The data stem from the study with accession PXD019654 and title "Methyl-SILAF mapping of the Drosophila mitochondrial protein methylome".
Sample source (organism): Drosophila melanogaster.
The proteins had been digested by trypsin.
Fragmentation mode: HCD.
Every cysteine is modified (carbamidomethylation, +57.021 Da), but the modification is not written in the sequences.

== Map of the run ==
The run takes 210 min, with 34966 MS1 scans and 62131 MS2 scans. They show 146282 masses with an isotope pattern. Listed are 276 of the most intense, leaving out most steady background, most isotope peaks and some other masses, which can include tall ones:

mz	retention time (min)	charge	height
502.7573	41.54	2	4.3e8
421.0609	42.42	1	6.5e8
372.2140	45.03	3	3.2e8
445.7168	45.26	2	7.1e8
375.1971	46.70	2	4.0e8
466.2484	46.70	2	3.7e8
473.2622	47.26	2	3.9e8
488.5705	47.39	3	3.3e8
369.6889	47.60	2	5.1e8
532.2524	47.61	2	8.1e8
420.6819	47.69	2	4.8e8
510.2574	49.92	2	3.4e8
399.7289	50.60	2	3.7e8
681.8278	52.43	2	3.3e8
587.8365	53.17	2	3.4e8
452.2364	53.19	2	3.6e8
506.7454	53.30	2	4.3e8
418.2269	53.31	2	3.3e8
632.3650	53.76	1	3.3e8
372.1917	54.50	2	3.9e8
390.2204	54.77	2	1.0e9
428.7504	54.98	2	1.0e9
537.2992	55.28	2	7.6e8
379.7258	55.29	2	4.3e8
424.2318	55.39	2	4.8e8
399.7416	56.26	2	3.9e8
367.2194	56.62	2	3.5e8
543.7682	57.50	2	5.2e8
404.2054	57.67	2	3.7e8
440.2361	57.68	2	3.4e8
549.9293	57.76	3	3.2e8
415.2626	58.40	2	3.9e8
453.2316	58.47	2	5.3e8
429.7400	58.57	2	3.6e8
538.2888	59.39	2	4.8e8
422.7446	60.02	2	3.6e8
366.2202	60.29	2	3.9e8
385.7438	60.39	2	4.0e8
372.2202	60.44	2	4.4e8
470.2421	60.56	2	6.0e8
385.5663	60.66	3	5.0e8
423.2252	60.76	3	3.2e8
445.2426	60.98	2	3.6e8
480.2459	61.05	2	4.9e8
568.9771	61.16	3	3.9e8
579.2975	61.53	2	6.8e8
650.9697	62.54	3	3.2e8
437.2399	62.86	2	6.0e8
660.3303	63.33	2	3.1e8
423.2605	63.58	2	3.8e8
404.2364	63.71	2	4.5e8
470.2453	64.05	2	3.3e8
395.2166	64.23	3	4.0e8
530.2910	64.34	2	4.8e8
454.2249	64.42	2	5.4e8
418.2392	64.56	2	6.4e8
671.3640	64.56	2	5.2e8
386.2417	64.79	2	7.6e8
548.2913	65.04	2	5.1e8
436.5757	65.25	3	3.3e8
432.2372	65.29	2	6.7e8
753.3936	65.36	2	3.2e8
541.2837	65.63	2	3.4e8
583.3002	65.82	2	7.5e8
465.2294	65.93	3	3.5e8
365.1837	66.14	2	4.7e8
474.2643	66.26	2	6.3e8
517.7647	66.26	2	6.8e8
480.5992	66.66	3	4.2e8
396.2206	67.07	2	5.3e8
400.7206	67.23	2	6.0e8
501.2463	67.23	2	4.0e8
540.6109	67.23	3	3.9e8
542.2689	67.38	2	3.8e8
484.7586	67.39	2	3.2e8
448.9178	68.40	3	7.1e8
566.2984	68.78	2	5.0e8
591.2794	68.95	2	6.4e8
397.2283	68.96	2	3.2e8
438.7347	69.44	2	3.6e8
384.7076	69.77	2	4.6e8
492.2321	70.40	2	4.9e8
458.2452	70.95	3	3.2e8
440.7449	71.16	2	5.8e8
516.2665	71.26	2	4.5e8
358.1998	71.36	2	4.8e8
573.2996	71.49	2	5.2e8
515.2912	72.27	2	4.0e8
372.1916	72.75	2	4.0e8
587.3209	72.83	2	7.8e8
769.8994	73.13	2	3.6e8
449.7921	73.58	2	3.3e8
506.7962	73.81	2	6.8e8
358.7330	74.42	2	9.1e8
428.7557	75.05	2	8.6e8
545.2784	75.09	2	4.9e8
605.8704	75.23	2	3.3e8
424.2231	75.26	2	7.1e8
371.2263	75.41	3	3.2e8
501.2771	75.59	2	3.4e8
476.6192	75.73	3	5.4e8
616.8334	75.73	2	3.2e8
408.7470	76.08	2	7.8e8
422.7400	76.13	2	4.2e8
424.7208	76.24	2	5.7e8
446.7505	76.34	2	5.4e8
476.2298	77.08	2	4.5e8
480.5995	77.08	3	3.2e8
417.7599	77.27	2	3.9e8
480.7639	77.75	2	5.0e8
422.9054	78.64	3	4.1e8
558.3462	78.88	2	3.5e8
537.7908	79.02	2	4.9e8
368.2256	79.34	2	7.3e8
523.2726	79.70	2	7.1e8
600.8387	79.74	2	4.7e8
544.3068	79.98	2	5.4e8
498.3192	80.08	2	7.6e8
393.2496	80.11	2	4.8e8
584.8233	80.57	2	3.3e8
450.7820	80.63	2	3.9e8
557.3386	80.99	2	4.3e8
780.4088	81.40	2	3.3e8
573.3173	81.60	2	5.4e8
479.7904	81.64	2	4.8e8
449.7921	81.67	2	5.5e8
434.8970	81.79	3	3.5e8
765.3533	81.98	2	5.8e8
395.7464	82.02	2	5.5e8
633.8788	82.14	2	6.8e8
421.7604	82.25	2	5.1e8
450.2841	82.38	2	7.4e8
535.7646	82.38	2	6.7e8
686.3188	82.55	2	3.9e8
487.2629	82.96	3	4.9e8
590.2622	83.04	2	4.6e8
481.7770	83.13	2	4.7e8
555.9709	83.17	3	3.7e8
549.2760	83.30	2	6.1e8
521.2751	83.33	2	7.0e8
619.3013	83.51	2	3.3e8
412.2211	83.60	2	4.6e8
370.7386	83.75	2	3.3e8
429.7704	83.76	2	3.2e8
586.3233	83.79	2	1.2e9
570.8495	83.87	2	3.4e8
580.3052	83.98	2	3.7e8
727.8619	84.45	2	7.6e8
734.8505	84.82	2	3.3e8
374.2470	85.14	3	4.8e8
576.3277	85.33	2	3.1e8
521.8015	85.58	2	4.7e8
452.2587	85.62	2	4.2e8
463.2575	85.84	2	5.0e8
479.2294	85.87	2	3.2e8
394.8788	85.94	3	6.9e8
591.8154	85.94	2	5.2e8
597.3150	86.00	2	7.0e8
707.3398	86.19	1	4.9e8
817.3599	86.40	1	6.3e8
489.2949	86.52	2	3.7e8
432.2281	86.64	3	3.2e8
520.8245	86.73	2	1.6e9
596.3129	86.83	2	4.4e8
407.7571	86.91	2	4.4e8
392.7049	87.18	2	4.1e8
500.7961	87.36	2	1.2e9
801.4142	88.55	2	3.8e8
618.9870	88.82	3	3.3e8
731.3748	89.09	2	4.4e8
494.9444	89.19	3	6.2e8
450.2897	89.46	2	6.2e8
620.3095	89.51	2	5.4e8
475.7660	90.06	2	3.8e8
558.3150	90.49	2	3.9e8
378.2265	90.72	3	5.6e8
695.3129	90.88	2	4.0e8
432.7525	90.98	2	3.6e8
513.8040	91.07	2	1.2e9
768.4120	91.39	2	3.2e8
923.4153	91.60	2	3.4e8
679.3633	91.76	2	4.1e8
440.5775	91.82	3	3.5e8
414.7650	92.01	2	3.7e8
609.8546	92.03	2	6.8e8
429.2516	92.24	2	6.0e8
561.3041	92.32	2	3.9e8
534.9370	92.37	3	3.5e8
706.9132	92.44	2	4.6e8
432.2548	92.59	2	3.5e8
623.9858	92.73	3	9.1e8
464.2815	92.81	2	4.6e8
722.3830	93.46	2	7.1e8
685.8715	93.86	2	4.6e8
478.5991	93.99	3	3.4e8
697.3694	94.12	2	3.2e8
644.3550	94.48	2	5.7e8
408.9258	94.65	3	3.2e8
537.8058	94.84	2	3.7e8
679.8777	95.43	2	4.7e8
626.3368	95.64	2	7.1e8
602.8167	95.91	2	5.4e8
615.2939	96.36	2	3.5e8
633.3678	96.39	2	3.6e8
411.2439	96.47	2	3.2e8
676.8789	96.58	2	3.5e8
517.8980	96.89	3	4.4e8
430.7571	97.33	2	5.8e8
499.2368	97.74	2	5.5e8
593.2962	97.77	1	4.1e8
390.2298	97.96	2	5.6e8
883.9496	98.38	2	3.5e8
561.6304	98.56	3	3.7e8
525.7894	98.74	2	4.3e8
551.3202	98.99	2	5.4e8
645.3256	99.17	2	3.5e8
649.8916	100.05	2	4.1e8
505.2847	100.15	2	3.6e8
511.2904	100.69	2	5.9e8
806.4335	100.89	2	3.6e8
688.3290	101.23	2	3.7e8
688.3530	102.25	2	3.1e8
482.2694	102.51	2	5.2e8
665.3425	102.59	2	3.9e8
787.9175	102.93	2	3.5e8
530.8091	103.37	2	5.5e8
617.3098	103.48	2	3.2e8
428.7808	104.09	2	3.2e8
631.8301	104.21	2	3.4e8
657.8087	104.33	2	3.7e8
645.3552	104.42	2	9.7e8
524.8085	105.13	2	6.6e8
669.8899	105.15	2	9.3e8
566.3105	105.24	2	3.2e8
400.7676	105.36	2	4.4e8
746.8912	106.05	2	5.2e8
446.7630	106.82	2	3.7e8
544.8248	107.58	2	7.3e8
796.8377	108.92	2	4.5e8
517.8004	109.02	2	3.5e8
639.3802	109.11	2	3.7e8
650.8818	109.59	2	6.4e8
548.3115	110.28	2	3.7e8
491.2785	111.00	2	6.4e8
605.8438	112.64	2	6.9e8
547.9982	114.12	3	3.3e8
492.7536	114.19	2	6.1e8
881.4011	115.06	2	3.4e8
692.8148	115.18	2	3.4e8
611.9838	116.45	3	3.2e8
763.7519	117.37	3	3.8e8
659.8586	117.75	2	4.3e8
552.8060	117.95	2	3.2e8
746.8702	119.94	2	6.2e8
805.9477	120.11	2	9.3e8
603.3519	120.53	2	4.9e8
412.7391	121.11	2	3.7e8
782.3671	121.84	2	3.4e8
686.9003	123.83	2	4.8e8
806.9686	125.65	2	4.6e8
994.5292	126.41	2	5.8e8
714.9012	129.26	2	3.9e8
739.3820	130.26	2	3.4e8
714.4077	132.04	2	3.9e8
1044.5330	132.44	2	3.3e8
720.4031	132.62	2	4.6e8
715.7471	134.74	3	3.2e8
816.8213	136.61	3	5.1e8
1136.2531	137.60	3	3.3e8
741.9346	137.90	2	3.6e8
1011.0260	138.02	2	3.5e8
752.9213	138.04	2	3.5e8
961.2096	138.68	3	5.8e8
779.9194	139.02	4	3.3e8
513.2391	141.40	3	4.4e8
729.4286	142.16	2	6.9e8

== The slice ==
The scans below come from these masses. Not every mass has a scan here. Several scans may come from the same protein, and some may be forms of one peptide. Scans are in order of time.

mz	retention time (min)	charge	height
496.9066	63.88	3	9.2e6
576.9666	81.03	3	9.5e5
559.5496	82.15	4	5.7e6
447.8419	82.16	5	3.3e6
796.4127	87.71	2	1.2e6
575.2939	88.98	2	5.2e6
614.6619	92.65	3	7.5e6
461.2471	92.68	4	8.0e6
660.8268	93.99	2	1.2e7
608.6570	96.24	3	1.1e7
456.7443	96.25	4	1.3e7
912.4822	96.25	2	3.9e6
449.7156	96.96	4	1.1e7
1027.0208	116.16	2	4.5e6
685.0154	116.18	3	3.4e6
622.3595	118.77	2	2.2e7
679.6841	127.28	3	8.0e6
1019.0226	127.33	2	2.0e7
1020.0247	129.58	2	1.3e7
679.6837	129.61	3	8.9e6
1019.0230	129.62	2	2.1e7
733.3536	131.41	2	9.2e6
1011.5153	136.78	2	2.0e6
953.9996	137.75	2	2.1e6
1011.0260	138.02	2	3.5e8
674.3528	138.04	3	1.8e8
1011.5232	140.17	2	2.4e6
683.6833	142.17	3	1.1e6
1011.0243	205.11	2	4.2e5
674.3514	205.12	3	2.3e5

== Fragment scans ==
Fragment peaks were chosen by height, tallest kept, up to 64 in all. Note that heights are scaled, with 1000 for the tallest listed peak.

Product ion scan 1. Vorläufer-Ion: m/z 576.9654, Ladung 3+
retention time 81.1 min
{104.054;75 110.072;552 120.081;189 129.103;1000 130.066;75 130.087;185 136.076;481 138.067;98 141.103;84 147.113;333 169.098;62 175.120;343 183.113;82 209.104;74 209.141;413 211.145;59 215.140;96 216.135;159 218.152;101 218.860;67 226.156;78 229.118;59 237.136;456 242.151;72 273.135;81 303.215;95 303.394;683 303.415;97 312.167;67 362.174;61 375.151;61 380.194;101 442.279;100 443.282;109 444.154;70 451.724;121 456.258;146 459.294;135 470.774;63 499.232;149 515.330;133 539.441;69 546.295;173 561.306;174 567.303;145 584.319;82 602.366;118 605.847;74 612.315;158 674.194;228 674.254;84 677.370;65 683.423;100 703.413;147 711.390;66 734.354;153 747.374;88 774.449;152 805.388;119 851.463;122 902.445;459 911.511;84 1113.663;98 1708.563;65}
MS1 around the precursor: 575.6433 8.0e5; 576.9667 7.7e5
Potential peptides:
1. HVFDISKPACDGLAAK (confidence 0.99)
Source protein: 3-hydroxyisobutyrate dehydrogenase, mitochondrial (Hibadh, Q9V8M5)
Peak annotations: imm(H) at 110.072, imm(F) at 120.081, y(1)-H2O at 129.103, y(1)-NH3 at 130.087, y(1) at 147.113, a(2) at 209.141, y(2) at 218.152, b(2) at 237.136, internal GLA at 242.151, internal VFD at 362.174, internal PACD at 444.154, y(9)(2+) at 451.724, y(5) at 459.294, b(4) at 499.232, a(5) at 584.319, b(5) at 612.315, y(7) at 734.354, y(8) at 805.388, y(9) at 902.445

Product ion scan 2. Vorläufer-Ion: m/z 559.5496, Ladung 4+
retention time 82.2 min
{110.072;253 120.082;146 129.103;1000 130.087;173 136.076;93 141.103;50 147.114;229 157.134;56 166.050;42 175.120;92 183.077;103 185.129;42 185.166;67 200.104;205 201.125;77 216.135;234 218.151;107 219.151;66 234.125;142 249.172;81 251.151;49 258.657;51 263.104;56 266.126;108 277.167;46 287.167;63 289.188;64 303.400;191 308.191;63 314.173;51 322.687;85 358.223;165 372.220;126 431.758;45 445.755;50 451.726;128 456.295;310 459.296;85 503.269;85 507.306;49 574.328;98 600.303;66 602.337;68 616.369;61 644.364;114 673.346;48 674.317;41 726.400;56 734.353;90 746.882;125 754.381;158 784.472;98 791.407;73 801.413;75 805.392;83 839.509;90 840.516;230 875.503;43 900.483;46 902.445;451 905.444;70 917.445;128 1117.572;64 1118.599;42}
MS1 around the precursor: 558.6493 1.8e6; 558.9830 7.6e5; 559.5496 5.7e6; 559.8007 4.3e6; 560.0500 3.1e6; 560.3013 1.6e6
Against scan 1, the neutral mass is about 506.29 Da heavier. Shared peaks include scan 1's y(1), y(2), y(5), y(7), y(8), y(9) and y(9)(2+).
Potential peptides:
1. AGHKLHVFDISKPACDGLAAK (confidence 0.99)
Source protein: 3-hydroxyisobutyrate dehydrogenase, mitochondrial (Hibadh, Q9V8M5)
Peak annotations: imm(H) at 110.072, imm(F) at 120.082, y(1)-H2O at 129.103, y(1)-NH3 at 130.087, y(1) at 147.114, internal LA-CO at 157.134, internal LA at 185.129, y(2)-NH3 at 201.125, internal SK at 216.135, y(2) at 218.151, internal LH at 251.151, internal FD at 263.104, b(3) at 266.126, y(3) at 289.188, b(6)-NH3(2+) at 314.173, b(6)(2+) at 322.687, b(7)(2+) at 372.220, b(8)(2+) at 445.755, y(9)(2+) at 451.726, y(5) at 459.296, b(9)(2+) at 503.269, b(5) at 507.306, y(6) at 574.328, a(6) at 616.369, b(6) at 644.364, y(13)(2+) at 673.346, y(7) at 734.353, y(14)(2+) at 746.882, y(8) at 805.392, y(9) at 902.445, y(11) at 1117.572

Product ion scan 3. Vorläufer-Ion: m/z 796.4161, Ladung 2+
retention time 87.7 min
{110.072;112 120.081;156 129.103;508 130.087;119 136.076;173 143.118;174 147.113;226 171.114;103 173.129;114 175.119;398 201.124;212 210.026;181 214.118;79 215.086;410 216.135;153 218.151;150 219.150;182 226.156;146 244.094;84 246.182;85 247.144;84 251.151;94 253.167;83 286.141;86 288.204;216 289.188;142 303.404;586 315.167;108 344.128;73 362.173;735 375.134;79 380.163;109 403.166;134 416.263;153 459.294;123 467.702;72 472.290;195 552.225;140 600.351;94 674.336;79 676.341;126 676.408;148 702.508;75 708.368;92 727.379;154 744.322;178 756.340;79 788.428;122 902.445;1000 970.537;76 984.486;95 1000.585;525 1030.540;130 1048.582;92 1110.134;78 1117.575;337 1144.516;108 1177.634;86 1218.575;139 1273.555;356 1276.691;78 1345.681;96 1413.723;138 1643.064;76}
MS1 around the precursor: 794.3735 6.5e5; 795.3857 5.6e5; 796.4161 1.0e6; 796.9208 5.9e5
Compared with scan 1, this peptide measures about 137.06 Da lighter. The peaks in common include that scan's y(1), y(2), y(5) and y(9). Shifted by that mass: that scan's b(4) to 362.173 (b(3) here).
Potential peptides:
1. VFDISKPACDGLAAK (confidence 0.99)
Source protein: 3-hydroxyisobutyrate dehydrogenase, mitochondrial (Hibadh, Q9V8M5)
Peak annotations: imm(F) at 120.081, y(1)-H2O at 129.103, y(1)-NH3 at 130.087, y(1) at 147.113, y(2)-NH3 at 201.124, y(2) at 218.151, a(2) at 219.150, b(2) at 247.144, internal DGL at 286.141, y(3) at 289.188, b(3) at 362.173, y(5) at 459.294, y(9) at 902.445, y(10) at 1030.540, y(11) at 1117.575, y(13) at 1345.681

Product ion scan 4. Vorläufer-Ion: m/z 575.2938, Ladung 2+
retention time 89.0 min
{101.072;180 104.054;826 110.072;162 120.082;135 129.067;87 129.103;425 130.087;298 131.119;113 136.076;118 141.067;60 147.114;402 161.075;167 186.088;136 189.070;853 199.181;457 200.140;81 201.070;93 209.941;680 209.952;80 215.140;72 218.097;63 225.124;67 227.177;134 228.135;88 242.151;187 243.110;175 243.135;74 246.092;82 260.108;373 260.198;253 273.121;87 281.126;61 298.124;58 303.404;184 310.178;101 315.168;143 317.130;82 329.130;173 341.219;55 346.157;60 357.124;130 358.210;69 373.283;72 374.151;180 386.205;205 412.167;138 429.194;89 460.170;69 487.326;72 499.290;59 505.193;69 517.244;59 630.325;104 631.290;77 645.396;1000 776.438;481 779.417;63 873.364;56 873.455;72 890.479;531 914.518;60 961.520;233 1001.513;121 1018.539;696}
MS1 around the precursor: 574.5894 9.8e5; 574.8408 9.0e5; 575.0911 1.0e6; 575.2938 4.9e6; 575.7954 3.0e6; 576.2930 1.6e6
Potential peptides:
1. MGANMASNLIK (confidence 0.99)
Source protein: 3-hydroxyisobutyrate dehydrogenase, mitochondrial (Hibadh, Q9V8M5)
Peak annotations: internal GA-CO at 101.072, imm(M) at 104.054, internal GA at 129.067, y(1)-H2O at 129.103, y(1)-NH3 at 130.087, y(1) at 147.114, a(2) at 161.075, internal AN at 186.088, b(2) at 189.070, internal LI-CO at 199.181, internal NL-CO at 200.140, internal NM-CO at 218.097, internal LI at 227.177, internal NL at 228.135, internal GAN at 243.110, internal NM at 246.092, b(3) at 260.108, y(2) at 260.198, internal ASN at 273.121, internal SNL at 315.168, internal ANM at 317.130, internal NLI at 341.219, a(4) at 346.157, b(4)-NH3 at 357.124, y(3) at 373.283, b(4) at 374.151, internal ASNL at 386.205, y(4) at 487.326, b(5) at 505.193, y(6) at 645.396, y(7) at 776.438, b(9)-NH3 at 873.364, y(8)-NH3 at 873.455, y(8) at 890.479, y(9) at 961.520, y(10)-NH3 at 1001.513, y(10) at 1018.539

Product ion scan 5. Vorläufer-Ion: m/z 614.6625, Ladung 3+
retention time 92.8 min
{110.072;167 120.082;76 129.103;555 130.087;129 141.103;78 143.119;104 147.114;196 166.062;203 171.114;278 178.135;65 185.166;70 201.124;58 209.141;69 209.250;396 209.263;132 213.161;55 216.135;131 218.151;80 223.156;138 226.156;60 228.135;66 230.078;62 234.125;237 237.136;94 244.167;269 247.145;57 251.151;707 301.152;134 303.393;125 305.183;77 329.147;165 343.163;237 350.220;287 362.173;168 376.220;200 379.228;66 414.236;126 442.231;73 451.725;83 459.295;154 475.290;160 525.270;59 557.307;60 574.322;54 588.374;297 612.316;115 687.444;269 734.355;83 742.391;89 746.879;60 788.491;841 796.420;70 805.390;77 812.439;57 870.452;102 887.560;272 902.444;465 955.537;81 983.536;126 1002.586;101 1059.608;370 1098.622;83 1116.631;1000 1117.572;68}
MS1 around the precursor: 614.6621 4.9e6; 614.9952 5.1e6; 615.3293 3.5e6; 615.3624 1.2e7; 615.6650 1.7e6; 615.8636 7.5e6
Relative to scan 1, the neutral mass is about 113.09 Da heavier. The peaks in common include scan 1's y(1), y(2), y(5), y(7), y(8), y(9) and y(9)(2+). Moved by the same mass: scan 1's b(2) to 350.220 (b(3) here), b(4) to 612.316 (b(5) here).
Potential peptides:
1. LHVFDISKPACDGLAAK (confidence 0.99)
Source protein: 3-hydroxyisobutyrate dehydrogenase, mitochondrial (Hibadh, Q9V8M5)
Peak annotations: imm(H) at 110.072, imm(F) at 120.082, y(1)-H2O at 129.103, y(1)-NH3 at 130.087, y(1) at 147.114, y(2)-NH3 at 201.124, y(2) at 218.151, a(2) at 223.156, b(2) at 251.151, b(3) at 350.220, internal VFD at 362.173, y(9)(2+) at 451.725, y(5) at 459.295, y(6) at 574.322, b(5) at 612.316, y(7) at 734.355, y(14)(2+) at 746.879, y(15)(2+) at 796.420, y(8) at 805.390, b(7) at 812.439, y(9) at 902.444, y(11) at 1117.572
Further peaks fit a co-eluting peptide: IGGDVTVLVAGTK (2+), giving b(2) at 171.114, b(3) at 228.135, y(3) at 305.183, b(4) at 343.163, y(4) at 376.220, b(5) at 442.231, y(5) at 475.290, y(6) at 588.374, y(7) at 687.444, y(8) at 788.491, y(9) at 887.560, y(10) at 1002.586, y(11) at 1059.608, y(12) at 1116.631

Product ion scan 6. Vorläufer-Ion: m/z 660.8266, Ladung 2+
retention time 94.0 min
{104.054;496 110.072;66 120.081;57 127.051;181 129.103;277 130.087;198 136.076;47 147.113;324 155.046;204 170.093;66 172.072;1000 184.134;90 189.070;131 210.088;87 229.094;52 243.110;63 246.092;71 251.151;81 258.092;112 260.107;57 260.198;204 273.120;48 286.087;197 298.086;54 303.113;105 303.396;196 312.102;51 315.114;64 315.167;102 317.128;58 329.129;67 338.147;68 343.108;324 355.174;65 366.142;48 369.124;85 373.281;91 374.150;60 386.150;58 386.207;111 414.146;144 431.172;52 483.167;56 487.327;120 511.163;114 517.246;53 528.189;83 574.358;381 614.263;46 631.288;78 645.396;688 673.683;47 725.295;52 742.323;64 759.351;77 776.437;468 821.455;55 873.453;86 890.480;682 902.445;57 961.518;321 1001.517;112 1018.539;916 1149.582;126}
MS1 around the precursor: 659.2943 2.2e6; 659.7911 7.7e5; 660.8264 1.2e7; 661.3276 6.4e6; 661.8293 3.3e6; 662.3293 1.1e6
Against scan 4, this peptide measures about 171.07 Da heavier. Recurring here: scan 4's y(2), y(3), y(4), y(6), y(7), y(8), y(9) and y(10). Moved by the same mass: scan 4's b(3) to 431.172 (b(5) here).
Potential peptides:
1. GNMGANMASNLIK (confidence 0.99)
Source protein: 3-hydroxyisobutyrate dehydrogenase, mitochondrial (Hibadh, Q9V8M5)
Peak annotations: imm(M) at 104.054, y(1)-H2O at 129.103, y(1)-NH3 at 130.087, y(1) at 147.113, b(2)-NH3 at 155.046, b(2) at 172.072, internal MG at 189.070, internal GAN at 243.110, internal NM at 246.092, internal MGA at 260.107, y(2) at 260.198, internal ASN at 273.120, b(3)-NH3 at 286.087, b(3) at 303.113, internal SNL at 315.167, internal ANM at 317.128, b(4)-NH3 at 343.108, y(3) at 373.281, internal NMGA at 374.150, internal ASNL at 386.207, b(5)-NH3 at 414.146, b(5) at 431.172, y(4) at 487.327, b(6)-NH3 at 528.189, y(5) at 574.358, y(6) at 645.396, y(7) at 776.437, y(8)-NH3 at 873.453, y(8) at 890.480, y(9) at 961.518, y(10)-NH3 at 1001.517, y(10) at 1018.539, y(11) at 1149.582

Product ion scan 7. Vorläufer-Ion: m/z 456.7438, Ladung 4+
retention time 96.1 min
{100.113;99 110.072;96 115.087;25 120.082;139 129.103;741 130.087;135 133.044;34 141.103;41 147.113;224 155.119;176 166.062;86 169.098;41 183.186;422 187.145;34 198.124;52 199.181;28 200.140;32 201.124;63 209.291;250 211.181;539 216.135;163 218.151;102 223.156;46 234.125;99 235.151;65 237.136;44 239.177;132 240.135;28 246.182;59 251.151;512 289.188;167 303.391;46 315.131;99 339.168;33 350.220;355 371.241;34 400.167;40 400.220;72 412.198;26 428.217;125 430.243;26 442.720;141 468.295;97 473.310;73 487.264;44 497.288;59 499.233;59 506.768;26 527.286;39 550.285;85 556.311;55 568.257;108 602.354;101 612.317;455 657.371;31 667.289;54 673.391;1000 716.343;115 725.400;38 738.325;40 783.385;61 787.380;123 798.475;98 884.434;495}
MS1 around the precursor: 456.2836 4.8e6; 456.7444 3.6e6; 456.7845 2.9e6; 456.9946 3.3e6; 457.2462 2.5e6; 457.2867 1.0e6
Relative to scan 5, this peptide measures about 18.02 Da lighter. Recurring here: scan 5's b(2), b(3), b(5), y(1) and y(2). Shifted by that mass, divided by the ion's charge: scan 5's y(6) to 556.311, y(7) to 716.343, y(8) to 787.380, y(9) to 884.434, y(9)(2+) to 442.720.
Potential peptides:
1. LHVFDISKPACD[-18.0106]GLAAK (confidence 0.85)
Source protein: 3-hydroxyisobutyrate dehydrogenase, mitochondrial (Hibadh, Q9V8M5)
Peak annotations: imm(H) at 110.072, imm(F) at 120.082, y(1)-H2O at 129.103, y(1)-NH3 at 130.087, imm(C(cam)) at 133.044, y(1) at 147.113, y(2)-H2O at 200.140, y(2)-NH3 at 201.124, y(2) at 218.151, a(2) at 223.156, b(2) at 251.151, y(3) at 289.188, internal D[-18.0106]GLA at 339.168, b(3) at 350.220, y(9)(2+) at 442.720, b(4) at 497.288, internal HVFD at 499.233, y(10)(2+) at 506.768, y(11)(2+) at 550.285, y(6) at 556.311, b(5) at 612.317, y(7) at 716.343, b(6) at 725.400, y(8) at 787.380, y(9) at 884.434

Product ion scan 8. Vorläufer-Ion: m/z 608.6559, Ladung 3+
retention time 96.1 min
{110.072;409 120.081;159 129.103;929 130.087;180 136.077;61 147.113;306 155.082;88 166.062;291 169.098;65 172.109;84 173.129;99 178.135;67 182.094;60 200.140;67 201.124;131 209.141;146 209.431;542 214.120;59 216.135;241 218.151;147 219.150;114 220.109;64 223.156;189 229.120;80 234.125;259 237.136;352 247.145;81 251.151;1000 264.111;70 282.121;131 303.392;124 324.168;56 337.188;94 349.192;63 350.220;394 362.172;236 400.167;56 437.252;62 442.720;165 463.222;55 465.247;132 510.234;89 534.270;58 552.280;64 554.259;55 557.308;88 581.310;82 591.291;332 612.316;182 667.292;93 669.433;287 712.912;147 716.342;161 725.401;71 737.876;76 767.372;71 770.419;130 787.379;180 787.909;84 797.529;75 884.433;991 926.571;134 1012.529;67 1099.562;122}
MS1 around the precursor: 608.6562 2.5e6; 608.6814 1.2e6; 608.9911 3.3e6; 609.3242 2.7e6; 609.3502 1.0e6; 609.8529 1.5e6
The same neutral mass as scan 7, at another charge and at about the same time. Recurring here: scan 7's b(5), b(6), y(1), y(2), y(7), y(8), y(9) and y(9)(2+).
Potential peptides:
1. LHVFDISKPACD[-18.0106]GLAAK (confidence 0.85)
Source protein: 3-hydroxyisobutyrate dehydrogenase, mitochondrial (Hibadh, Q9V8M5)
Peak annotations: imm(H) at 110.072, imm(F) at 120.081, y(1)-H2O at 129.103, y(1)-NH3 at 130.087, y(1) at 147.113, internal PA at 169.098, y(2)-H2O at 200.140, y(2)-NH3 at 201.124, internal HV-CO at 209.141, internal SK at 216.135, y(2) at 218.151, internal VF-CO at 219.150, a(2) at 223.156, internal DI at 229.120, internal HV at 237.136, internal VF at 247.145, b(2) at 251.151, b(3) at 350.220, internal VFD at 362.172, y(9)(2+) at 442.720, internal FDIS at 463.222, b(5) at 612.316, y(7) at 716.342, b(6) at 725.401, y(14)(2+) at 737.876, y(8) at 787.379, y(9) at 884.433, y(10) at 1012.529, y(11) at 1099.562

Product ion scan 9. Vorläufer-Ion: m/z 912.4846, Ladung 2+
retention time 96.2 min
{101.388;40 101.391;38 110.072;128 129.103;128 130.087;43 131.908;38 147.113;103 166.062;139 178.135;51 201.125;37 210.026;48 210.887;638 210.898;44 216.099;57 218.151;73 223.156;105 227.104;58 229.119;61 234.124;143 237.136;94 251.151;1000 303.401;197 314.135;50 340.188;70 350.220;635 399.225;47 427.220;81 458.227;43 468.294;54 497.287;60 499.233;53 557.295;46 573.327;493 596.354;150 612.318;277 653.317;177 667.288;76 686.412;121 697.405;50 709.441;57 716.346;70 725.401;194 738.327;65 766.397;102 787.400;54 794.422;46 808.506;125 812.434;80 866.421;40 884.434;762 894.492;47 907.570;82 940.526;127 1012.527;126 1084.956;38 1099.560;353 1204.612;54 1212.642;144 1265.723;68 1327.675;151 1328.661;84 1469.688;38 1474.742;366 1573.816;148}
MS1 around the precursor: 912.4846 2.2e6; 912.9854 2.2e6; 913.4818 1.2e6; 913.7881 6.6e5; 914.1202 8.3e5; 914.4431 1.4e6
Same neutral mass as scan 7, at another charge and at about the same time. Recurring here: scan 7's b(3), b(4), b(5), b(6), y(1), y(2), y(7) and y(9).
Potential peptides:
1. LHVFDISKPACD[-18.0106]GLAAK (confidence 0.85)
Source protein: 3-hydroxyisobutyrate dehydrogenase, mitochondrial (Hibadh, Q9V8M5)
Peak annotations: imm(H) at 110.072, y(1)-H2O at 129.103, y(1)-NH3 at 130.087, y(1) at 147.113, y(2)-NH3 at 201.125, y(2) at 218.151, a(2) at 223.156, internal DI at 229.119, internal HV at 237.136, b(2) at 251.151, b(3) at 350.220, b(4) at 497.287, internal HVFD at 499.233, b(5) at 612.318, a(6) at 697.405, y(7) at 716.346, b(6) at 725.401, b(7)-H2O at 794.422, b(7) at 812.434, y(9)-H2O at 866.421, y(9) at 884.434, b(8) at 940.526, y(10) at 1012.527, y(11) at 1099.560, y(12) at 1212.642, y(13) at 1327.675, y(14) at 1474.742, y(15) at 1573.816

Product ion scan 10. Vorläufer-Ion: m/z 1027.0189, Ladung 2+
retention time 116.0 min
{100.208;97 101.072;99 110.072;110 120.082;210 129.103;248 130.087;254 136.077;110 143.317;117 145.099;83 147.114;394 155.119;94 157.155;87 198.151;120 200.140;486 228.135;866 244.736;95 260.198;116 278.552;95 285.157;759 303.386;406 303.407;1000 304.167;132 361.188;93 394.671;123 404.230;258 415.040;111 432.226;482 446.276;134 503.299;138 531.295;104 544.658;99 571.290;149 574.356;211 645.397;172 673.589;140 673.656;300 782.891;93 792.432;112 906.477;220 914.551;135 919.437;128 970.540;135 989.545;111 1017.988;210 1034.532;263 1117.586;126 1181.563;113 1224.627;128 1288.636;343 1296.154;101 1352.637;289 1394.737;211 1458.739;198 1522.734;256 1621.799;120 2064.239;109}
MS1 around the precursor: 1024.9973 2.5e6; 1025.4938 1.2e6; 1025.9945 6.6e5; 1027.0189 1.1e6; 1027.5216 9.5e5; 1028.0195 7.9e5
Against scan 6, this peptide measures about 732.38 Da heavier. Shared peaks include scan 6's y(1), y(2), y(5) and y(6).
Potential peptides:
1. NIGFVGLGNM[+15.9949]GANM[+15.9949]ASNLIK (confidence 0.99)
Source protein: 3-hydroxyisobutyrate dehydrogenase, mitochondrial (Hibadh, Q9V8M5)
Peak annotations: imm(F) at 120.082, y(1)-H2O at 129.103, y(1)-NH3 at 130.087, y(1) at 147.114, a(2) at 200.140, b(2) at 228.135, y(2) at 260.198, b(3) at 285.157, internal GFV at 304.167, internal GFVG at 361.188, a(4) at 404.230, b(4) at 432.226, a(5) at 503.299, b(5) at 531.295, b(6)-NH3 at 571.290, y(5) at 574.356, y(6) at 645.397, y(7) at 792.432, y(8) at 906.477, y(10)-CH4SO at 970.540, y(10) at 1034.532, y(11) at 1181.563, y(13)-CH4SO at 1288.636, y(13) at 1352.637, y(15)-CH4SO at 1458.739, y(15) at 1522.734, y(16) at 1621.799

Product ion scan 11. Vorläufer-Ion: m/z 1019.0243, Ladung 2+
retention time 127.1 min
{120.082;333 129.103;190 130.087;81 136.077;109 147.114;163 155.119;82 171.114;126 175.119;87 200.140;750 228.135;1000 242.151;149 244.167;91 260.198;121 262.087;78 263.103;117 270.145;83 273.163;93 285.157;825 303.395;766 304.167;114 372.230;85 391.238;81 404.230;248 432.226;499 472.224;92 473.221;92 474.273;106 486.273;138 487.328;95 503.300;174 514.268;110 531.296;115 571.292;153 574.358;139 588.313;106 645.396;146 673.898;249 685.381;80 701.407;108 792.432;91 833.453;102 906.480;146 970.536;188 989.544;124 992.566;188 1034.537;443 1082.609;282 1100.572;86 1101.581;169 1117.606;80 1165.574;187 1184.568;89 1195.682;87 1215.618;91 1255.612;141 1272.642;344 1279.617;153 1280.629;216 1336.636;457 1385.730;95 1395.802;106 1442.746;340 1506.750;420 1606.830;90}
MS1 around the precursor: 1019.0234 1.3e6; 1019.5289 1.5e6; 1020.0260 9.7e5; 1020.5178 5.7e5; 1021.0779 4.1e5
Compared with scan 10, the neutral mass is about 15.99 Da lighter. Shared peaks include that scan's b(5), y(1), y(2), y(5), y(6), y(7), y(8) and y(10). Moved by the same mass: that scan's y(11) to 1165.574, y(13) to 1336.636, y(15) to 1506.750.
Potential peptides:
1. NIGFVGLGNMGANM[+15.9949]ASNLIK (confidence 0.99)
Source protein: 3-hydroxyisobutyrate dehydrogenase, mitochondrial (Hibadh, Q9V8M5)
Peak annotations: imm(F) at 120.082, y(1)-H2O at 129.103, y(1)-NH3 at 130.087, y(1) at 147.114, internal IG at 171.114, a(2) at 200.140, b(2) at 228.135, y(2) at 260.198, internal NM[+15.9949] at 262.087, b(3) at 285.157, internal GFV at 304.167, a(4) at 404.230, b(4) at 432.226, y(4) at 487.328, a(5) at 503.300, b(5)-NH3 at 514.268, b(5) at 531.296, b(6)-NH3 at 571.292, y(5) at 574.358, b(6) at 588.313, y(6) at 645.396, b(7) at 701.407, y(7) at 792.432, y(8) at 906.480, y(10)-CH4SO at 970.536, y(10) at 1034.537, y(11)-CH4SO at 1101.581, y(11) at 1165.574, y(12)-CH4SO at 1215.618, y(13)-CH4SO at 1272.642, y(12) at 1279.617, y(12)+i at 1280.629, y(13) at 1336.636, y(14)-CH4SO at 1385.730, y(15)-CH4SO at 1442.746, y(15) at 1506.750

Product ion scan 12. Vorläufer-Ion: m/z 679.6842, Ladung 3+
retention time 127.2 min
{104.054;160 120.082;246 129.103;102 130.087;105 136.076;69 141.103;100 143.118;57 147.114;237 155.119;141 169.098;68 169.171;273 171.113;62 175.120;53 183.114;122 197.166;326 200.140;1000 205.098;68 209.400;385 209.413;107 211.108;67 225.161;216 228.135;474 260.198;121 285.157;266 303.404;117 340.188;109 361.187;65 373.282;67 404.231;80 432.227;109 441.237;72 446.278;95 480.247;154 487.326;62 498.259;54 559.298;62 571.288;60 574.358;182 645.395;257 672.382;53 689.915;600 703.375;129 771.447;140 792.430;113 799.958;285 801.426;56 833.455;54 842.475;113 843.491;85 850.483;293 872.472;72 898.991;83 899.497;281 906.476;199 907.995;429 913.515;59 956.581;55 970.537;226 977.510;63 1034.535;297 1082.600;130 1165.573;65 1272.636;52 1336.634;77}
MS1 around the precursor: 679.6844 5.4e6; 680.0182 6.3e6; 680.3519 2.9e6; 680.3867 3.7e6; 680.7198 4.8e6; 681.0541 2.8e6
Same neutral mass as scan 11, in a different charge state and at about the same time. The peaks in common include scan 11's y(4), y(5), y(6), y(7), y(8), y(10), y(11) and y(13).
Potential peptides:
1. NIGFVGLGNMGANM[+15.9949]ASNLIK (confidence 0.99)
Source protein: 3-hydroxyisobutyrate dehydrogenase, mitochondrial (Hibadh, Q9V8M5)
Peak annotations: imm(M) at 104.054, imm(F) at 120.082, y(1)-H2O at 129.103, y(1)-NH3 at 130.087, internal IG-CO at 143.118, y(1) at 147.114, internal IG at 171.113, a(2) at 200.140, internal GF at 205.098, b(2)-NH3 at 211.108, b(2) at 228.135, y(2) at 260.198, b(3) at 285.157, internal GFVG at 361.187, y(3) at 373.282, a(4) at 404.231, b(4) at 432.227, y(4) at 487.326, b(6)-NH3 at 571.288, y(5) at 574.358, y(6) at 645.395, y(7) at 792.430, y(8)-CH4SO at 842.475, b(9) at 872.472, y(8) at 906.476, y(9)-CH4SO at 913.515, y(10)-CH4SO at 970.537, y(9) at 977.510, y(10) at 1034.535, y(11) at 1165.573, y(13)-CH4SO at 1272.636, y(13) at 1336.634

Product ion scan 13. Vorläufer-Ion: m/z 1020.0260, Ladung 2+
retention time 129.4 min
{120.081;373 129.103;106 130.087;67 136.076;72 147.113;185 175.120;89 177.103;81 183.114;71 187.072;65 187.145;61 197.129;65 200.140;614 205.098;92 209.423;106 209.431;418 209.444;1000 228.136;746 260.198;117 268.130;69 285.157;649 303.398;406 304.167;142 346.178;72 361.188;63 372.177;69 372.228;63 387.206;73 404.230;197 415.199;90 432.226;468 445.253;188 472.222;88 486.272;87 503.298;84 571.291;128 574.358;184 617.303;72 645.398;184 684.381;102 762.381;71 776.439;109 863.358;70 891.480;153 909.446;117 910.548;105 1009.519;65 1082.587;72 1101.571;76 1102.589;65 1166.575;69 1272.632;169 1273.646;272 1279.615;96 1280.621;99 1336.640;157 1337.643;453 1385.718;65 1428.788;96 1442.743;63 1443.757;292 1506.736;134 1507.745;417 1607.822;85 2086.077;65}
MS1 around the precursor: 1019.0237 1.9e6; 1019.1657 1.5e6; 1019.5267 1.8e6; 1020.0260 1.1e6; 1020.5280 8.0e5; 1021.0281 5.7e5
Potential peptides:
1. NIGFVGLGNM[+15.9949]GANMASNLIK selected as M+2 (confidence 0.90)
2. NIGFVGLGNM[+15.9949]GAN[+0.9840]MASNLIK selected as M+1 (confidence 0.05)
Source protein: 3-hydroxyisobutyrate dehydrogenase, mitochondrial (Hibadh, Q9V8M5)
Peak annotations (first sequence): imm(F) at 120.081, y(1)-H2O at 129.103, y(1)-NH3 at 130.087, y(1) at 147.113, a(2) at 200.140, b(2) at 228.136, y(2) at 260.198, b(3)-NH3 at 268.130, b(3) at 285.157, internal GFV at 304.167, internal GFVG at 361.188, a(4) at 404.230, b(4)-NH3 at 415.199, b(4) at 432.226, b(6)-NH3 at 571.291, y(5) at 574.358, y(6) at 645.398, b(7)-NH3 at 684.381, y(7) at 776.439, y(11)-CH4SO at 1101.571, y(12) at 1279.615, y(12)+i at 1280.621, y(13) at 1336.640, y(13)+i at 1337.643, y(14)-CH4SO at 1385.718, y(15)-CH4SO at 1442.743, y(15)-CH4SO+i at 1443.757, y(15) at 1506.736, y(15)+i at 1507.745

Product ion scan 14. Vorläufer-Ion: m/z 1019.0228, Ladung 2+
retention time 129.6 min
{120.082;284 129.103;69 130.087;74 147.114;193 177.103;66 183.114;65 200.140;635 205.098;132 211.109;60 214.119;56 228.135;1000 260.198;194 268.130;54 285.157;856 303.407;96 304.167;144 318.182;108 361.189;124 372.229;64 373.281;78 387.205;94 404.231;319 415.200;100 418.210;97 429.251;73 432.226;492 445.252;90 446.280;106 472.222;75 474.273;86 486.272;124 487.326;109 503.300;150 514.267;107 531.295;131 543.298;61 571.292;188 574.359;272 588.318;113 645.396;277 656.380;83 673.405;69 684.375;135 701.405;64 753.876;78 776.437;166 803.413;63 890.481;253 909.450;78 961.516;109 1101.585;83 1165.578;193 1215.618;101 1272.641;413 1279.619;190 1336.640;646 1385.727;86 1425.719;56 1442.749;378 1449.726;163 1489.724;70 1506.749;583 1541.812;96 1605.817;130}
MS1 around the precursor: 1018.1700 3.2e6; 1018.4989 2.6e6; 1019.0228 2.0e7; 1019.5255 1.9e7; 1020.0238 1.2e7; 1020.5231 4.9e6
The same neutral mass as scan 12, at another charge, but 2 min later. A modification may sit on another residue here, which would move the fragments between the two sites. Recurring here: that scan's y(1), y(2), y(3), y(4), y(5), y(6), y(11) and y(13).
Potential peptides:
1. NIGFVGLGNM[+15.9949]GANMASNLIK (confidence 0.99)
Source protein: 3-hydroxyisobutyrate dehydrogenase, mitochondrial (Hibadh, Q9V8M5)
Peak annotations: imm(F) at 120.082, y(1)-H2O at 129.103, y(1)-NH3 at 130.087, y(1) at 147.114, internal GF-CO at 177.103, a(2) at 200.140, internal GF at 205.098, b(2)-NH3 at 211.109, b(2) at 228.135, y(2) at 260.198, b(3)-NH3 at 268.130, b(3) at 285.157, internal GFV at 304.167, internal IGF at 318.182, internal GFVG at 361.189, y(3) at 373.281, a(4) at 404.231, b(4)-NH3 at 415.200, b(4) at 432.226, y(4) at 487.326, a(5) at 503.300, b(5)-NH3 at 514.267, b(5) at 531.295, b(6)-NH3 at 571.292, y(5) at 574.359, b(6) at 588.318, y(6) at 645.396, a(7) at 673.405, b(7)-NH3 at 684.375, b(7) at 701.405, y(15)(2+) at 753.876, y(7) at 776.437, y(16)(2+) at 803.413, y(8) at 890.481, y(9) at 961.516, y(11)-CH4SO at 1101.585, y(11) at 1165.578, y(12)-CH4SO at 1215.618, y(13)-CH4SO at 1272.641, y(12) at 1279.619, y(13) at 1336.640, y(14)-CH4SO at 1385.727, y(15)-CH4SO at 1442.749, y(14) at 1449.726, y(15)-NH3 at 1489.724, y(15) at 1506.749, y(16)-CH4SO at 1541.812, y(16) at 1605.817

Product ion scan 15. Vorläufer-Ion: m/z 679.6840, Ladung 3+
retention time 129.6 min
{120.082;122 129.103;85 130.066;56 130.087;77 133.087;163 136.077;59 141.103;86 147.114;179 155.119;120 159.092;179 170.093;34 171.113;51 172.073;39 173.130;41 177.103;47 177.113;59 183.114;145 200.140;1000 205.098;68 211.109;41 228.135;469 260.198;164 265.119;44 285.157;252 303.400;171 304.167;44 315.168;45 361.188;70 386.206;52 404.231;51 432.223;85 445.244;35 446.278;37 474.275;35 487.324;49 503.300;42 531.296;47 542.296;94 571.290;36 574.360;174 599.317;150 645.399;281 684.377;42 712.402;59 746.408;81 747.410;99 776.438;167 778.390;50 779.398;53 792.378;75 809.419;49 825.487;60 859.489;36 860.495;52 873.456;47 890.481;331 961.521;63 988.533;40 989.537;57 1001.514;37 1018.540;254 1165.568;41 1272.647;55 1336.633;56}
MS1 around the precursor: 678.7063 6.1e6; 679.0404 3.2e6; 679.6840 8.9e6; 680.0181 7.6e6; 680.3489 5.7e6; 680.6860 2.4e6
The same precursor as scan 12, but 2 min later. A modification may sit on another residue here, which would move the fragments between the two sites. Shared peaks include scan 12's b(4), y(1), y(2), y(4), y(5), y(6), y(11) and y(13).
Potential peptides:
1. NIGFVGLGNM[+15.9949]GANMASNLIK (confidence 0.99)
Source protein: 3-hydroxyisobutyrate dehydrogenase, mitochondrial (Hibadh, Q9V8M5)
Peak annotations: imm(F) at 120.082, y(1)-H2O at 129.103, y(1)-NH3 at 130.087, y(1) at 147.114, internal IG at 171.113, internal GN at 172.073, internal GF-CO at 177.103, a(2) at 200.140, internal GF at 205.098, b(2)-NH3 at 211.109, b(2) at 228.135, y(2) at 260.198, b(3) at 285.157, internal GFV at 304.167, internal SNL at 315.168, internal GFVG at 361.188, internal ASNL at 386.206, a(4) at 404.231, b(4) at 432.223, y(4) at 487.324, a(5) at 503.300, b(5) at 531.296, b(6)-NH3 at 571.290, y(5) at 574.360, y(6) at 645.399, b(7)-NH3 at 684.377, y(7) at 776.438, y(8)-NH3 at 873.456, y(8) at 890.481, y(9) at 961.521, y(10)-NH3 at 1001.514, y(10) at 1018.540, y(11) at 1165.568, y(13)-CH4SO at 1272.647, y(13) at 1336.633

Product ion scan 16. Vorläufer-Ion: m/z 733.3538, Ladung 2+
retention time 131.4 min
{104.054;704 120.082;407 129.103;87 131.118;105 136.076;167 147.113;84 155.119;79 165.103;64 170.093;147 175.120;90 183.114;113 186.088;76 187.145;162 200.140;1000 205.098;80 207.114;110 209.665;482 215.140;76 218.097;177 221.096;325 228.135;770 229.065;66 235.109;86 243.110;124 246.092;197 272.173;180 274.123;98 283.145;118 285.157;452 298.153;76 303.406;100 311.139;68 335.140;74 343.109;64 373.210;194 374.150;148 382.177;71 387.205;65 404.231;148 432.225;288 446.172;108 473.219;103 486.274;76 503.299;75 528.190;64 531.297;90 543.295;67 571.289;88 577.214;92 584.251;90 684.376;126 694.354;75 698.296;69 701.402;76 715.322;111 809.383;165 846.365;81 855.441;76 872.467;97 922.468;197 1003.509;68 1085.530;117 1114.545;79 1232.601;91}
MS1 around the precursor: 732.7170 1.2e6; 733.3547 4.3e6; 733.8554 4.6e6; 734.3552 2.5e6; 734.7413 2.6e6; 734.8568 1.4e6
Against scan 15, this peptide measures about 571.34 Da lighter. The peaks in common include scan 15's b(2), b(3), b(4) and b(5).
Potential peptides:
1. NIGFVGLGNMGANMA (confidence 0.99)
Source protein: 3-hydroxyisobutyrate dehydrogenase, mitochondrial (Hibadh, Q9V8M5)
Peak annotations: imm(M) at 104.054, imm(F) at 120.082, internal AN at 186.088, a(2) at 200.140, internal GF at 205.098, internal NM-CO at 218.097, y(2) at 221.096, b(2) at 228.135, internal GAN at 243.110, internal NM at 246.092, b(3) at 285.157, y(3) at 335.140, internal NMGA at 374.150, a(4) at 404.231, b(4) at 432.225, y(5)-NH3 at 446.172, a(5) at 503.299, b(5) at 531.297, b(6)-NH3 at 571.289, y(6)-NH3 at 577.214, b(7)-NH3 at 684.376, b(7) at 701.402, b(9)-NH3 at 855.441, b(9) at 872.467, b(10) at 1003.509, b(12)-NH3 at 1114.545

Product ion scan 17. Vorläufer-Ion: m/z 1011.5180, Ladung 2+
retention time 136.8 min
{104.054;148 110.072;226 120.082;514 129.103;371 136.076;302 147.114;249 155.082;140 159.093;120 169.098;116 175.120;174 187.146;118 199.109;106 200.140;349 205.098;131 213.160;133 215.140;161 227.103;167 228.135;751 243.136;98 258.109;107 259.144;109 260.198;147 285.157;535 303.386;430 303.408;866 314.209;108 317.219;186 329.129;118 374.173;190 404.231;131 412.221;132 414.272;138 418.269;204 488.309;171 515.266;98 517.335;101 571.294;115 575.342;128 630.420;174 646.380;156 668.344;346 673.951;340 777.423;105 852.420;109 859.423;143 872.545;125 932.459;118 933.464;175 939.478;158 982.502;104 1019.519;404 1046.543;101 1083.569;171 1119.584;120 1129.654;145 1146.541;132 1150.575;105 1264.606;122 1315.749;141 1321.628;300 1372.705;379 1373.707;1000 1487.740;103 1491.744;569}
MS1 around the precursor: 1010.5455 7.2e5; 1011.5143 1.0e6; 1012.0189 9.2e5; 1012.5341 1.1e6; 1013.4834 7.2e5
Relative to scan 15, this peptide measures about 15.01 Da lighter. Shared peaks include that scan's b(2), b(3), y(1) and y(2). Moved by the same mass: scan 15's y(11) to 1150.575, y(13) to 1321.628.
Potential peptides:
1. NIGFVGLGNMGANMASN[+0.9840]LIK (confidence 0.95)
Source protein: 3-hydroxyisobutyrate dehydrogenase, mitochondrial (Hibadh, Q9V8M5)
Peak annotations: imm(M) at 104.054, imm(F) at 120.082, y(1)-H2O at 129.103, y(1) at 147.114, a(2) at 200.140, b(2) at 228.135, y(2) at 260.198, b(3) at 285.157, y(4) at 488.309, b(6)-NH3 at 571.294, y(5) at 575.342, y(6) at 646.380, y(7) at 777.423, y(10) at 1019.519, y(11) at 1150.575, y(12) at 1264.606, y(13) at 1321.628, y(15) at 1491.744

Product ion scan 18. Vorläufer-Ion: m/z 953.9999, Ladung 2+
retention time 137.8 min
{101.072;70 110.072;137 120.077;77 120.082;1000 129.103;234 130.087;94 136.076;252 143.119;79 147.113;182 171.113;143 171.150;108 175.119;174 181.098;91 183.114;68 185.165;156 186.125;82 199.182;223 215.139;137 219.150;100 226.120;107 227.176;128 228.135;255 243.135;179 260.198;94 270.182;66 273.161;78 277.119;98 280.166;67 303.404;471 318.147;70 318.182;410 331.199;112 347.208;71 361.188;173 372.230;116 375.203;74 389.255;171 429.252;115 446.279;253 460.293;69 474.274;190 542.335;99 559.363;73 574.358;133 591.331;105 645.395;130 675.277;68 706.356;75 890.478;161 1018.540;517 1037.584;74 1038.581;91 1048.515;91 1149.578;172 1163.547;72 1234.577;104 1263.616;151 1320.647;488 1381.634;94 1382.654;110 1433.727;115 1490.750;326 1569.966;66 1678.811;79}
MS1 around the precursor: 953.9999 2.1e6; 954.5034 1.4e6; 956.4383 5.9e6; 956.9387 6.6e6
Relative to scan 6, this peptide measures about 586.35 Da heavier. Recurring here: scan 6's y(1), y(2), y(5), y(6), y(8), y(10) and y(11).
Potential peptides:
1. IGFVGLGNMGANMASNLIK (confidence 0.99)
Source protein: 3-hydroxyisobutyrate dehydrogenase, mitochondrial (Hibadh, Q9V8M5)
Peak annotations: imm(F) at 120.082, y(1)-H2O at 129.103, y(1)-NH3 at 130.087, a(2) at 143.119, y(1) at 147.113, b(2) at 171.113, internal LI-CO at 199.182, internal LI at 227.176, internal NL at 228.135, y(2) at 260.198, internal VGL at 270.182, b(3) at 318.182, internal GFVG at 361.188, a(5) at 446.279, b(5) at 474.274, y(5) at 574.358, y(6) at 645.395, y(8) at 890.478, y(10) at 1018.540, y(11) at 1149.578, y(12) at 1263.616, y(13) at 1320.647, y(14) at 1433.727, y(15) at 1490.750

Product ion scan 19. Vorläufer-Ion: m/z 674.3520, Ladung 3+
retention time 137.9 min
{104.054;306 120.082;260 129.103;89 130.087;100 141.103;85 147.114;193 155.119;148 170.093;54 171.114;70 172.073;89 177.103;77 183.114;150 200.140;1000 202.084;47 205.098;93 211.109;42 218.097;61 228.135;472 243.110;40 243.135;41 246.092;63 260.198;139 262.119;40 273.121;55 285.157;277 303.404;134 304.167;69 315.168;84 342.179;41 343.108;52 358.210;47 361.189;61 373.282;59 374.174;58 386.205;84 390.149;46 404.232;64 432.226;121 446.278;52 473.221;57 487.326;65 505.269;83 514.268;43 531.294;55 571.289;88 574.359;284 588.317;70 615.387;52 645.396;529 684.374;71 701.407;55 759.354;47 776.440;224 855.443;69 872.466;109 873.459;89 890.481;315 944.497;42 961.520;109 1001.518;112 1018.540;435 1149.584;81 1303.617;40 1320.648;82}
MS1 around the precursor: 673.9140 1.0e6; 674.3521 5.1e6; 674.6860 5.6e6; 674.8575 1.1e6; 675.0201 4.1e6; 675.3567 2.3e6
Relative to scan 17, the neutral mass is about 0.99 Da lighter. Recurring here: scan 17's b(2), b(3), y(1) and y(2). Moved by the same mass: that scan's y(4) to 487.326, y(5) to 574.359, y(6) to 645.396, y(7) to 776.440, y(10) to 1018.540.
Potential peptides:
1. NIGFVGLGNMGANMASNLIK (confidence 0.99)
Source protein: 3-hydroxyisobutyrate dehydrogenase, mitochondrial (Hibadh, Q9V8M5)
Peak annotations: imm(M) at 104.054, imm(F) at 120.082, y(1)-H2O at 129.103, y(1)-NH3 at 130.087, y(1) at 147.114, internal IG at 171.114, internal GN at 172.073, internal GF-CO at 177.103, a(2) at 200.140, internal SN at 202.084, internal GF at 205.098, b(2)-NH3 at 211.109, internal NM-CO at 218.097, b(2) at 228.135, internal GAN at 243.110, internal NM at 246.092, y(2) at 260.198, internal ASN at 273.121, b(3) at 285.157, internal GFV at 304.167, internal SNL at 315.168, internal GLGN at 342.179, internal GFVG at 361.189, y(3) at 373.282, internal ASNL at 386.205, a(4) at 404.232, b(4) at 432.226, y(4) at 487.326, b(5)-NH3 at 514.268, b(5) at 531.294, b(6)-NH3 at 571.289, y(5) at 574.359, b(6) at 588.317, y(6) at 645.396, b(7)-NH3 at 684.374, b(7) at 701.407, y(7) at 776.440, b(9)-NH3 at 855.443, b(9) at 872.466, y(8)-NH3 at 873.459, y(8) at 890.481, y(9)-NH3 at 944.497, y(9) at 961.520, y(10)-NH3 at 1001.518, y(10) at 1018.540, y(11) at 1149.584, y(13)-NH3 at 1303.617, y(13) at 1320.648

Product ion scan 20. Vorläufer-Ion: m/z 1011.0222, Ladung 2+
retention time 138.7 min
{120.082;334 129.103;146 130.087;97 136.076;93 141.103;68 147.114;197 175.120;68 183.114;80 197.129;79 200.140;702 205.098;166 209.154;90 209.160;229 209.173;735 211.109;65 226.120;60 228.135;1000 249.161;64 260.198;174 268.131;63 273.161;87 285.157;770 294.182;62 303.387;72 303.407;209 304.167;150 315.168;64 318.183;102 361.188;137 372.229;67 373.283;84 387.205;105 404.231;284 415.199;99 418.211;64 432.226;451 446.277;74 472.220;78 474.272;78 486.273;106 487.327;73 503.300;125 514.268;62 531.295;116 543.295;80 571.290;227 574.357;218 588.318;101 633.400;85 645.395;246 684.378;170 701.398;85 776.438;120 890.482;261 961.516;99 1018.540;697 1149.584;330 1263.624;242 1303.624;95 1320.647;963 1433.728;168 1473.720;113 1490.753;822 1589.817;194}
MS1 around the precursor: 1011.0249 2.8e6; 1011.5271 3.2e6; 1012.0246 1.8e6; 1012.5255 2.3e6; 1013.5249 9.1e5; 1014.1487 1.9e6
The same neutral mass as scan 19, at another charge. The peaks in common include scan 19's y(5), y(6), y(7), y(8), y(9), y(10), y(11) and y(13).
Potential peptides:
1. NIGFVGLGNMGANMASNLIK (confidence 0.99)
Source protein: 3-hydroxyisobutyrate dehydrogenase, mitochondrial (Hibadh, Q9V8M5)
Peak annotations: imm(F) at 120.082, y(1)-H2O at 129.103, y(1)-NH3 at 130.087, y(1) at 147.114, a(2) at 200.140, internal GF at 205.098, b(2)-NH3 at 211.109, b(2) at 228.135, y(2) at 260.198, b(3)-NH3 at 268.131, b(3) at 285.157, internal GFV at 304.167, internal SNL at 315.168, internal IGF at 318.183, internal GFVG at 361.188, y(3) at 373.283, a(4) at 404.231, b(4)-NH3 at 415.199, b(4) at 432.226, y(4) at 487.327, a(5) at 503.300, b(5)-NH3 at 514.268, b(5) at 531.295, b(6)-NH3 at 571.290, y(5) at 574.357, b(6) at 588.318, y(6) at 645.395, b(7)-NH3 at 684.378, b(7) at 701.398, y(7) at 776.438, y(8) at 890.482, y(9) at 961.516, y(10) at 1018.540, y(11) at 1149.584, y(12) at 1263.624, y(13)-NH3 at 1303.624, y(13) at 1320.647, y(14) at 1433.728, y(15)-NH3 at 1473.720, y(15) at 1490.753, y(16) at 1589.817

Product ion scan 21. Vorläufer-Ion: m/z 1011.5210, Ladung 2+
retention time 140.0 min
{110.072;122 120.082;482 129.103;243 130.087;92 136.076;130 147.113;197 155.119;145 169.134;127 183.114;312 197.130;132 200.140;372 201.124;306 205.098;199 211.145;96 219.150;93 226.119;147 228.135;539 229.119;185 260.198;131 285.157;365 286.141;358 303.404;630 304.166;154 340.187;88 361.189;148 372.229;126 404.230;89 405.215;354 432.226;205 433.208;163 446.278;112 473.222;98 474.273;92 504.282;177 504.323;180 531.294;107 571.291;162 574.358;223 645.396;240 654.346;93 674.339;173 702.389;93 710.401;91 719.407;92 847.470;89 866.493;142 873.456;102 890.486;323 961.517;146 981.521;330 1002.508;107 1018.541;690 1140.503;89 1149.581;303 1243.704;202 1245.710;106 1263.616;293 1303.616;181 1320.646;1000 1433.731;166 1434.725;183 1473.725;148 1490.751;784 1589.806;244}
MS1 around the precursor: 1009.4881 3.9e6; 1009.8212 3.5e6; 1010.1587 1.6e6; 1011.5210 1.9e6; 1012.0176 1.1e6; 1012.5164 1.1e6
Potential peptides:
1. NIGFVGLGNMGANMASNLIK selected as M+1 (confidence 0.85)
Source protein: 3-hydroxyisobutyrate dehydrogenase, mitochondrial (Hibadh, Q9V8M5)
Peak annotations: imm(F) at 120.082, y(1)-H2O at 129.103, y(1)-NH3 at 130.087, y(1) at 147.113, a(2) at 200.140, internal GF at 205.098, b(2) at 228.135, y(2) at 260.198, b(3) at 285.157, internal GFV at 304.166, internal GFVG at 361.189, a(4) at 404.230, b(4) at 432.226, b(5) at 531.294, b(6)-NH3 at 571.291, y(5) at 574.358, y(6) at 645.396, y(8)-NH3 at 873.456, y(8) at 890.486, y(9) at 961.517, precursor-NH3(2+) at 1002.508, y(10) at 1018.541, y(11) at 1149.581, y(12) at 1263.616, y(13)-NH3 at 1303.616, y(13) at 1320.646, y(14) at 1433.731, y(14)+i at 1434.725, y(15)-NH3 at 1473.725, y(15) at 1490.751

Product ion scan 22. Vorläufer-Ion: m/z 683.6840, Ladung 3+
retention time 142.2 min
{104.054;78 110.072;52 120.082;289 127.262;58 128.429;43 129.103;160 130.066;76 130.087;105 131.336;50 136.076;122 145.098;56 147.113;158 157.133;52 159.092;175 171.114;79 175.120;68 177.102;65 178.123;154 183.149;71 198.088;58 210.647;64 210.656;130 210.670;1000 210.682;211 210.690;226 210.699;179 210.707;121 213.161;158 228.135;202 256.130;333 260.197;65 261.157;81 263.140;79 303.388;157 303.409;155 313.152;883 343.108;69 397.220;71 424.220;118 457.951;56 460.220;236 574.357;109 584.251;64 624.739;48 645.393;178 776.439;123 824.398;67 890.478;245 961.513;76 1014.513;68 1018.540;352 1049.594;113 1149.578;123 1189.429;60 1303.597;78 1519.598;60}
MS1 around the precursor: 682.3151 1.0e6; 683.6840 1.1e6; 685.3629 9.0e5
Relative to scan 19, the neutral mass is about 28.00 Da heavier. Recurring here: that scan's y(2), y(5), y(6), y(7), y(8), y(9), y(10) and y(11). Moved by the same mass: that scan's b(2) to 256.130, b(3) to 313.152, b(4) to 460.220.
Potential peptides:
1. [+27.9949]-NIGFVGLGNMGANMASNLIK (confidence 0.90)
Source protein: 3-hydroxyisobutyrate dehydrogenase, mitochondrial (Hibadh, Q9V8M5)
Peak annotations: imm(M) at 104.054, imm(F) at 120.082, y(1)-H2O at 129.103, y(1)-NH3 at 130.087, y(1) at 147.113, internal IG at 171.114, a(2) at 228.135, b(2) at 256.130, y(2) at 260.197, b(3) at 313.152, b(4) at 460.220, y(5) at 574.357, y(6) at 645.393, y(7) at 776.439, y(8) at 890.478, y(9) at 961.513, y(10) at 1018.540, y(11) at 1149.578

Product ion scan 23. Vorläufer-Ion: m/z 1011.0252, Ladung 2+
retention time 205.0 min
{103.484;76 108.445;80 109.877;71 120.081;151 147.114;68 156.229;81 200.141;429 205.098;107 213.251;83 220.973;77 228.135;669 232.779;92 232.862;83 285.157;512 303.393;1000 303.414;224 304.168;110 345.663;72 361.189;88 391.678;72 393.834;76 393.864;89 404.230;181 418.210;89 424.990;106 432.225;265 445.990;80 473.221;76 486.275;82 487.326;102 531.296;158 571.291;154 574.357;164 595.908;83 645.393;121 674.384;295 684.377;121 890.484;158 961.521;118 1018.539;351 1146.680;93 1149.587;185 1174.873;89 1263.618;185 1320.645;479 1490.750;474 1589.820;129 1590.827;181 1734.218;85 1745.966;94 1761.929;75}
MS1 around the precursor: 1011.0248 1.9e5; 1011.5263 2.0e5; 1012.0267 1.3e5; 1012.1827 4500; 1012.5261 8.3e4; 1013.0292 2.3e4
Same neutral mass as scan 19, at another charge, but 67 min later. Shared peaks include scan 19's y(4), y(5), y(6), y(8), y(9), y(10), y(11) and y(13).
Potential peptides:
1. NIGFVGLGNMGANMASNLIK (confidence 0.99)
Source protein: 3-hydroxyisobutyrate dehydrogenase, mitochondrial (Hibadh, Q9V8M5)
Peak annotations: imm(F) at 120.081, y(1) at 147.114, a(2) at 200.141, internal GF at 205.098, b(2) at 228.135, b(3) at 285.157, internal GFV at 304.168, internal GFVG at 361.189, a(4) at 404.230, b(4) at 432.225, y(4) at 487.326, b(5) at 531.296, b(6)-NH3 at 571.291, y(5) at 574.357, y(6) at 645.393, b(7)-NH3 at 684.377, y(8) at 890.484, y(9) at 961.521, y(10) at 1018.539, y(11) at 1149.587, y(12) at 1263.618, y(13) at 1320.645, y(15) at 1490.750, y(16) at 1589.820, y(16)+i at 1590.827

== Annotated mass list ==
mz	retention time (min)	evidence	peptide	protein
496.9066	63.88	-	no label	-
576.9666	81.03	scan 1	HVFDISKPACDGLAAK	Hibadh
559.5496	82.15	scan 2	AGHKLHVFDISKPACDGLAAK	Hibadh
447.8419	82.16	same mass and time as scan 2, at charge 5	AGHKLHVFDISKPACDGLAAK	Hibadh
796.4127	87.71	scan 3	VFDISKPACDGLAAK	Hibadh
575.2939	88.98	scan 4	MGANMASNLIK	Hibadh
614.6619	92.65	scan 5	LHVFDISKPACDGLAAK	Hibadh
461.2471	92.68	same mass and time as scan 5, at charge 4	LHVFDISKPACDGLAAK	Hibadh
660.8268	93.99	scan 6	GNMGANMASNLIK	Hibadh
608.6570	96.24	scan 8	LHVFDISKPACD[-18.0106]GLAAK	Hibadh
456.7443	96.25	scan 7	LHVFDISKPACD[-18.0106]GLAAK	Hibadh
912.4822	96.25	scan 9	LHVFDISKPACD[-18.0106]GLAAK	Hibadh
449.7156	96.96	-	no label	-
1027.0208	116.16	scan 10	NIGFVGLGNM[+15.9949]GANM[+15.9949]ASNLIK	Hibadh
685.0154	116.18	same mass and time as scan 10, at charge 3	NIGFVGLGNM[+15.9949]GANM[+15.9949]ASNLIK	Hibadh
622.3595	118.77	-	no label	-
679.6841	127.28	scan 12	NIGFVGLGNMGANM[+15.9949]ASNLIK	Hibadh
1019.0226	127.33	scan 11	NIGFVGLGNMGANM[+15.9949]ASNLIK	Hibadh
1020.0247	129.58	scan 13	NIGFVGLGNM[+15.9949]GANMASNLIK selected as M+2	Hibadh
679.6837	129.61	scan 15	NIGFVGLGNM[+15.9949]GANMASNLIK	Hibadh
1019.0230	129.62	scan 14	NIGFVGLGNM[+15.9949]GANMASNLIK	Hibadh
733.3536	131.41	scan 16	NIGFVGLGNMGANMA	Hibadh
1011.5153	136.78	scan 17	NIGFVGLGNMGANMASN[+0.9840]LIK	Hibadh
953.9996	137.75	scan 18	IGFVGLGNMGANMASNLIK	Hibadh
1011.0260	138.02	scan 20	NIGFVGLGNMGANMASNLIK	Hibadh
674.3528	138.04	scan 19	NIGFVGLGNMGANMASNLIK	Hibadh
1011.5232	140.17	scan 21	NIGFVGLGNMGANMASNLIK selected as M+1	Hibadh
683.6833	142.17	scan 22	[+27.9949]-NIGFVGLGNMGANMASNLIK	Hibadh
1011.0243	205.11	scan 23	NIGFVGLGNMGANMASNLIK	Hibadh
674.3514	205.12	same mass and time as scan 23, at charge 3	NIGFVGLGNMGANMASNLIK	Hibadh

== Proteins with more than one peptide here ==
- Scans 1, 2, 3, 4, 5, 6, 7, 8, 9, 10, 11, 12, 13, 14, 15, 16, 17, 18, 19, 20, 21, 22 and 23: 9 peptides of 3-hydroxyisobutyrate dehydrogenase, mitochondrial (Hibadh, Q9V8M5). These scans cover residues 30-70 of its 324 residues.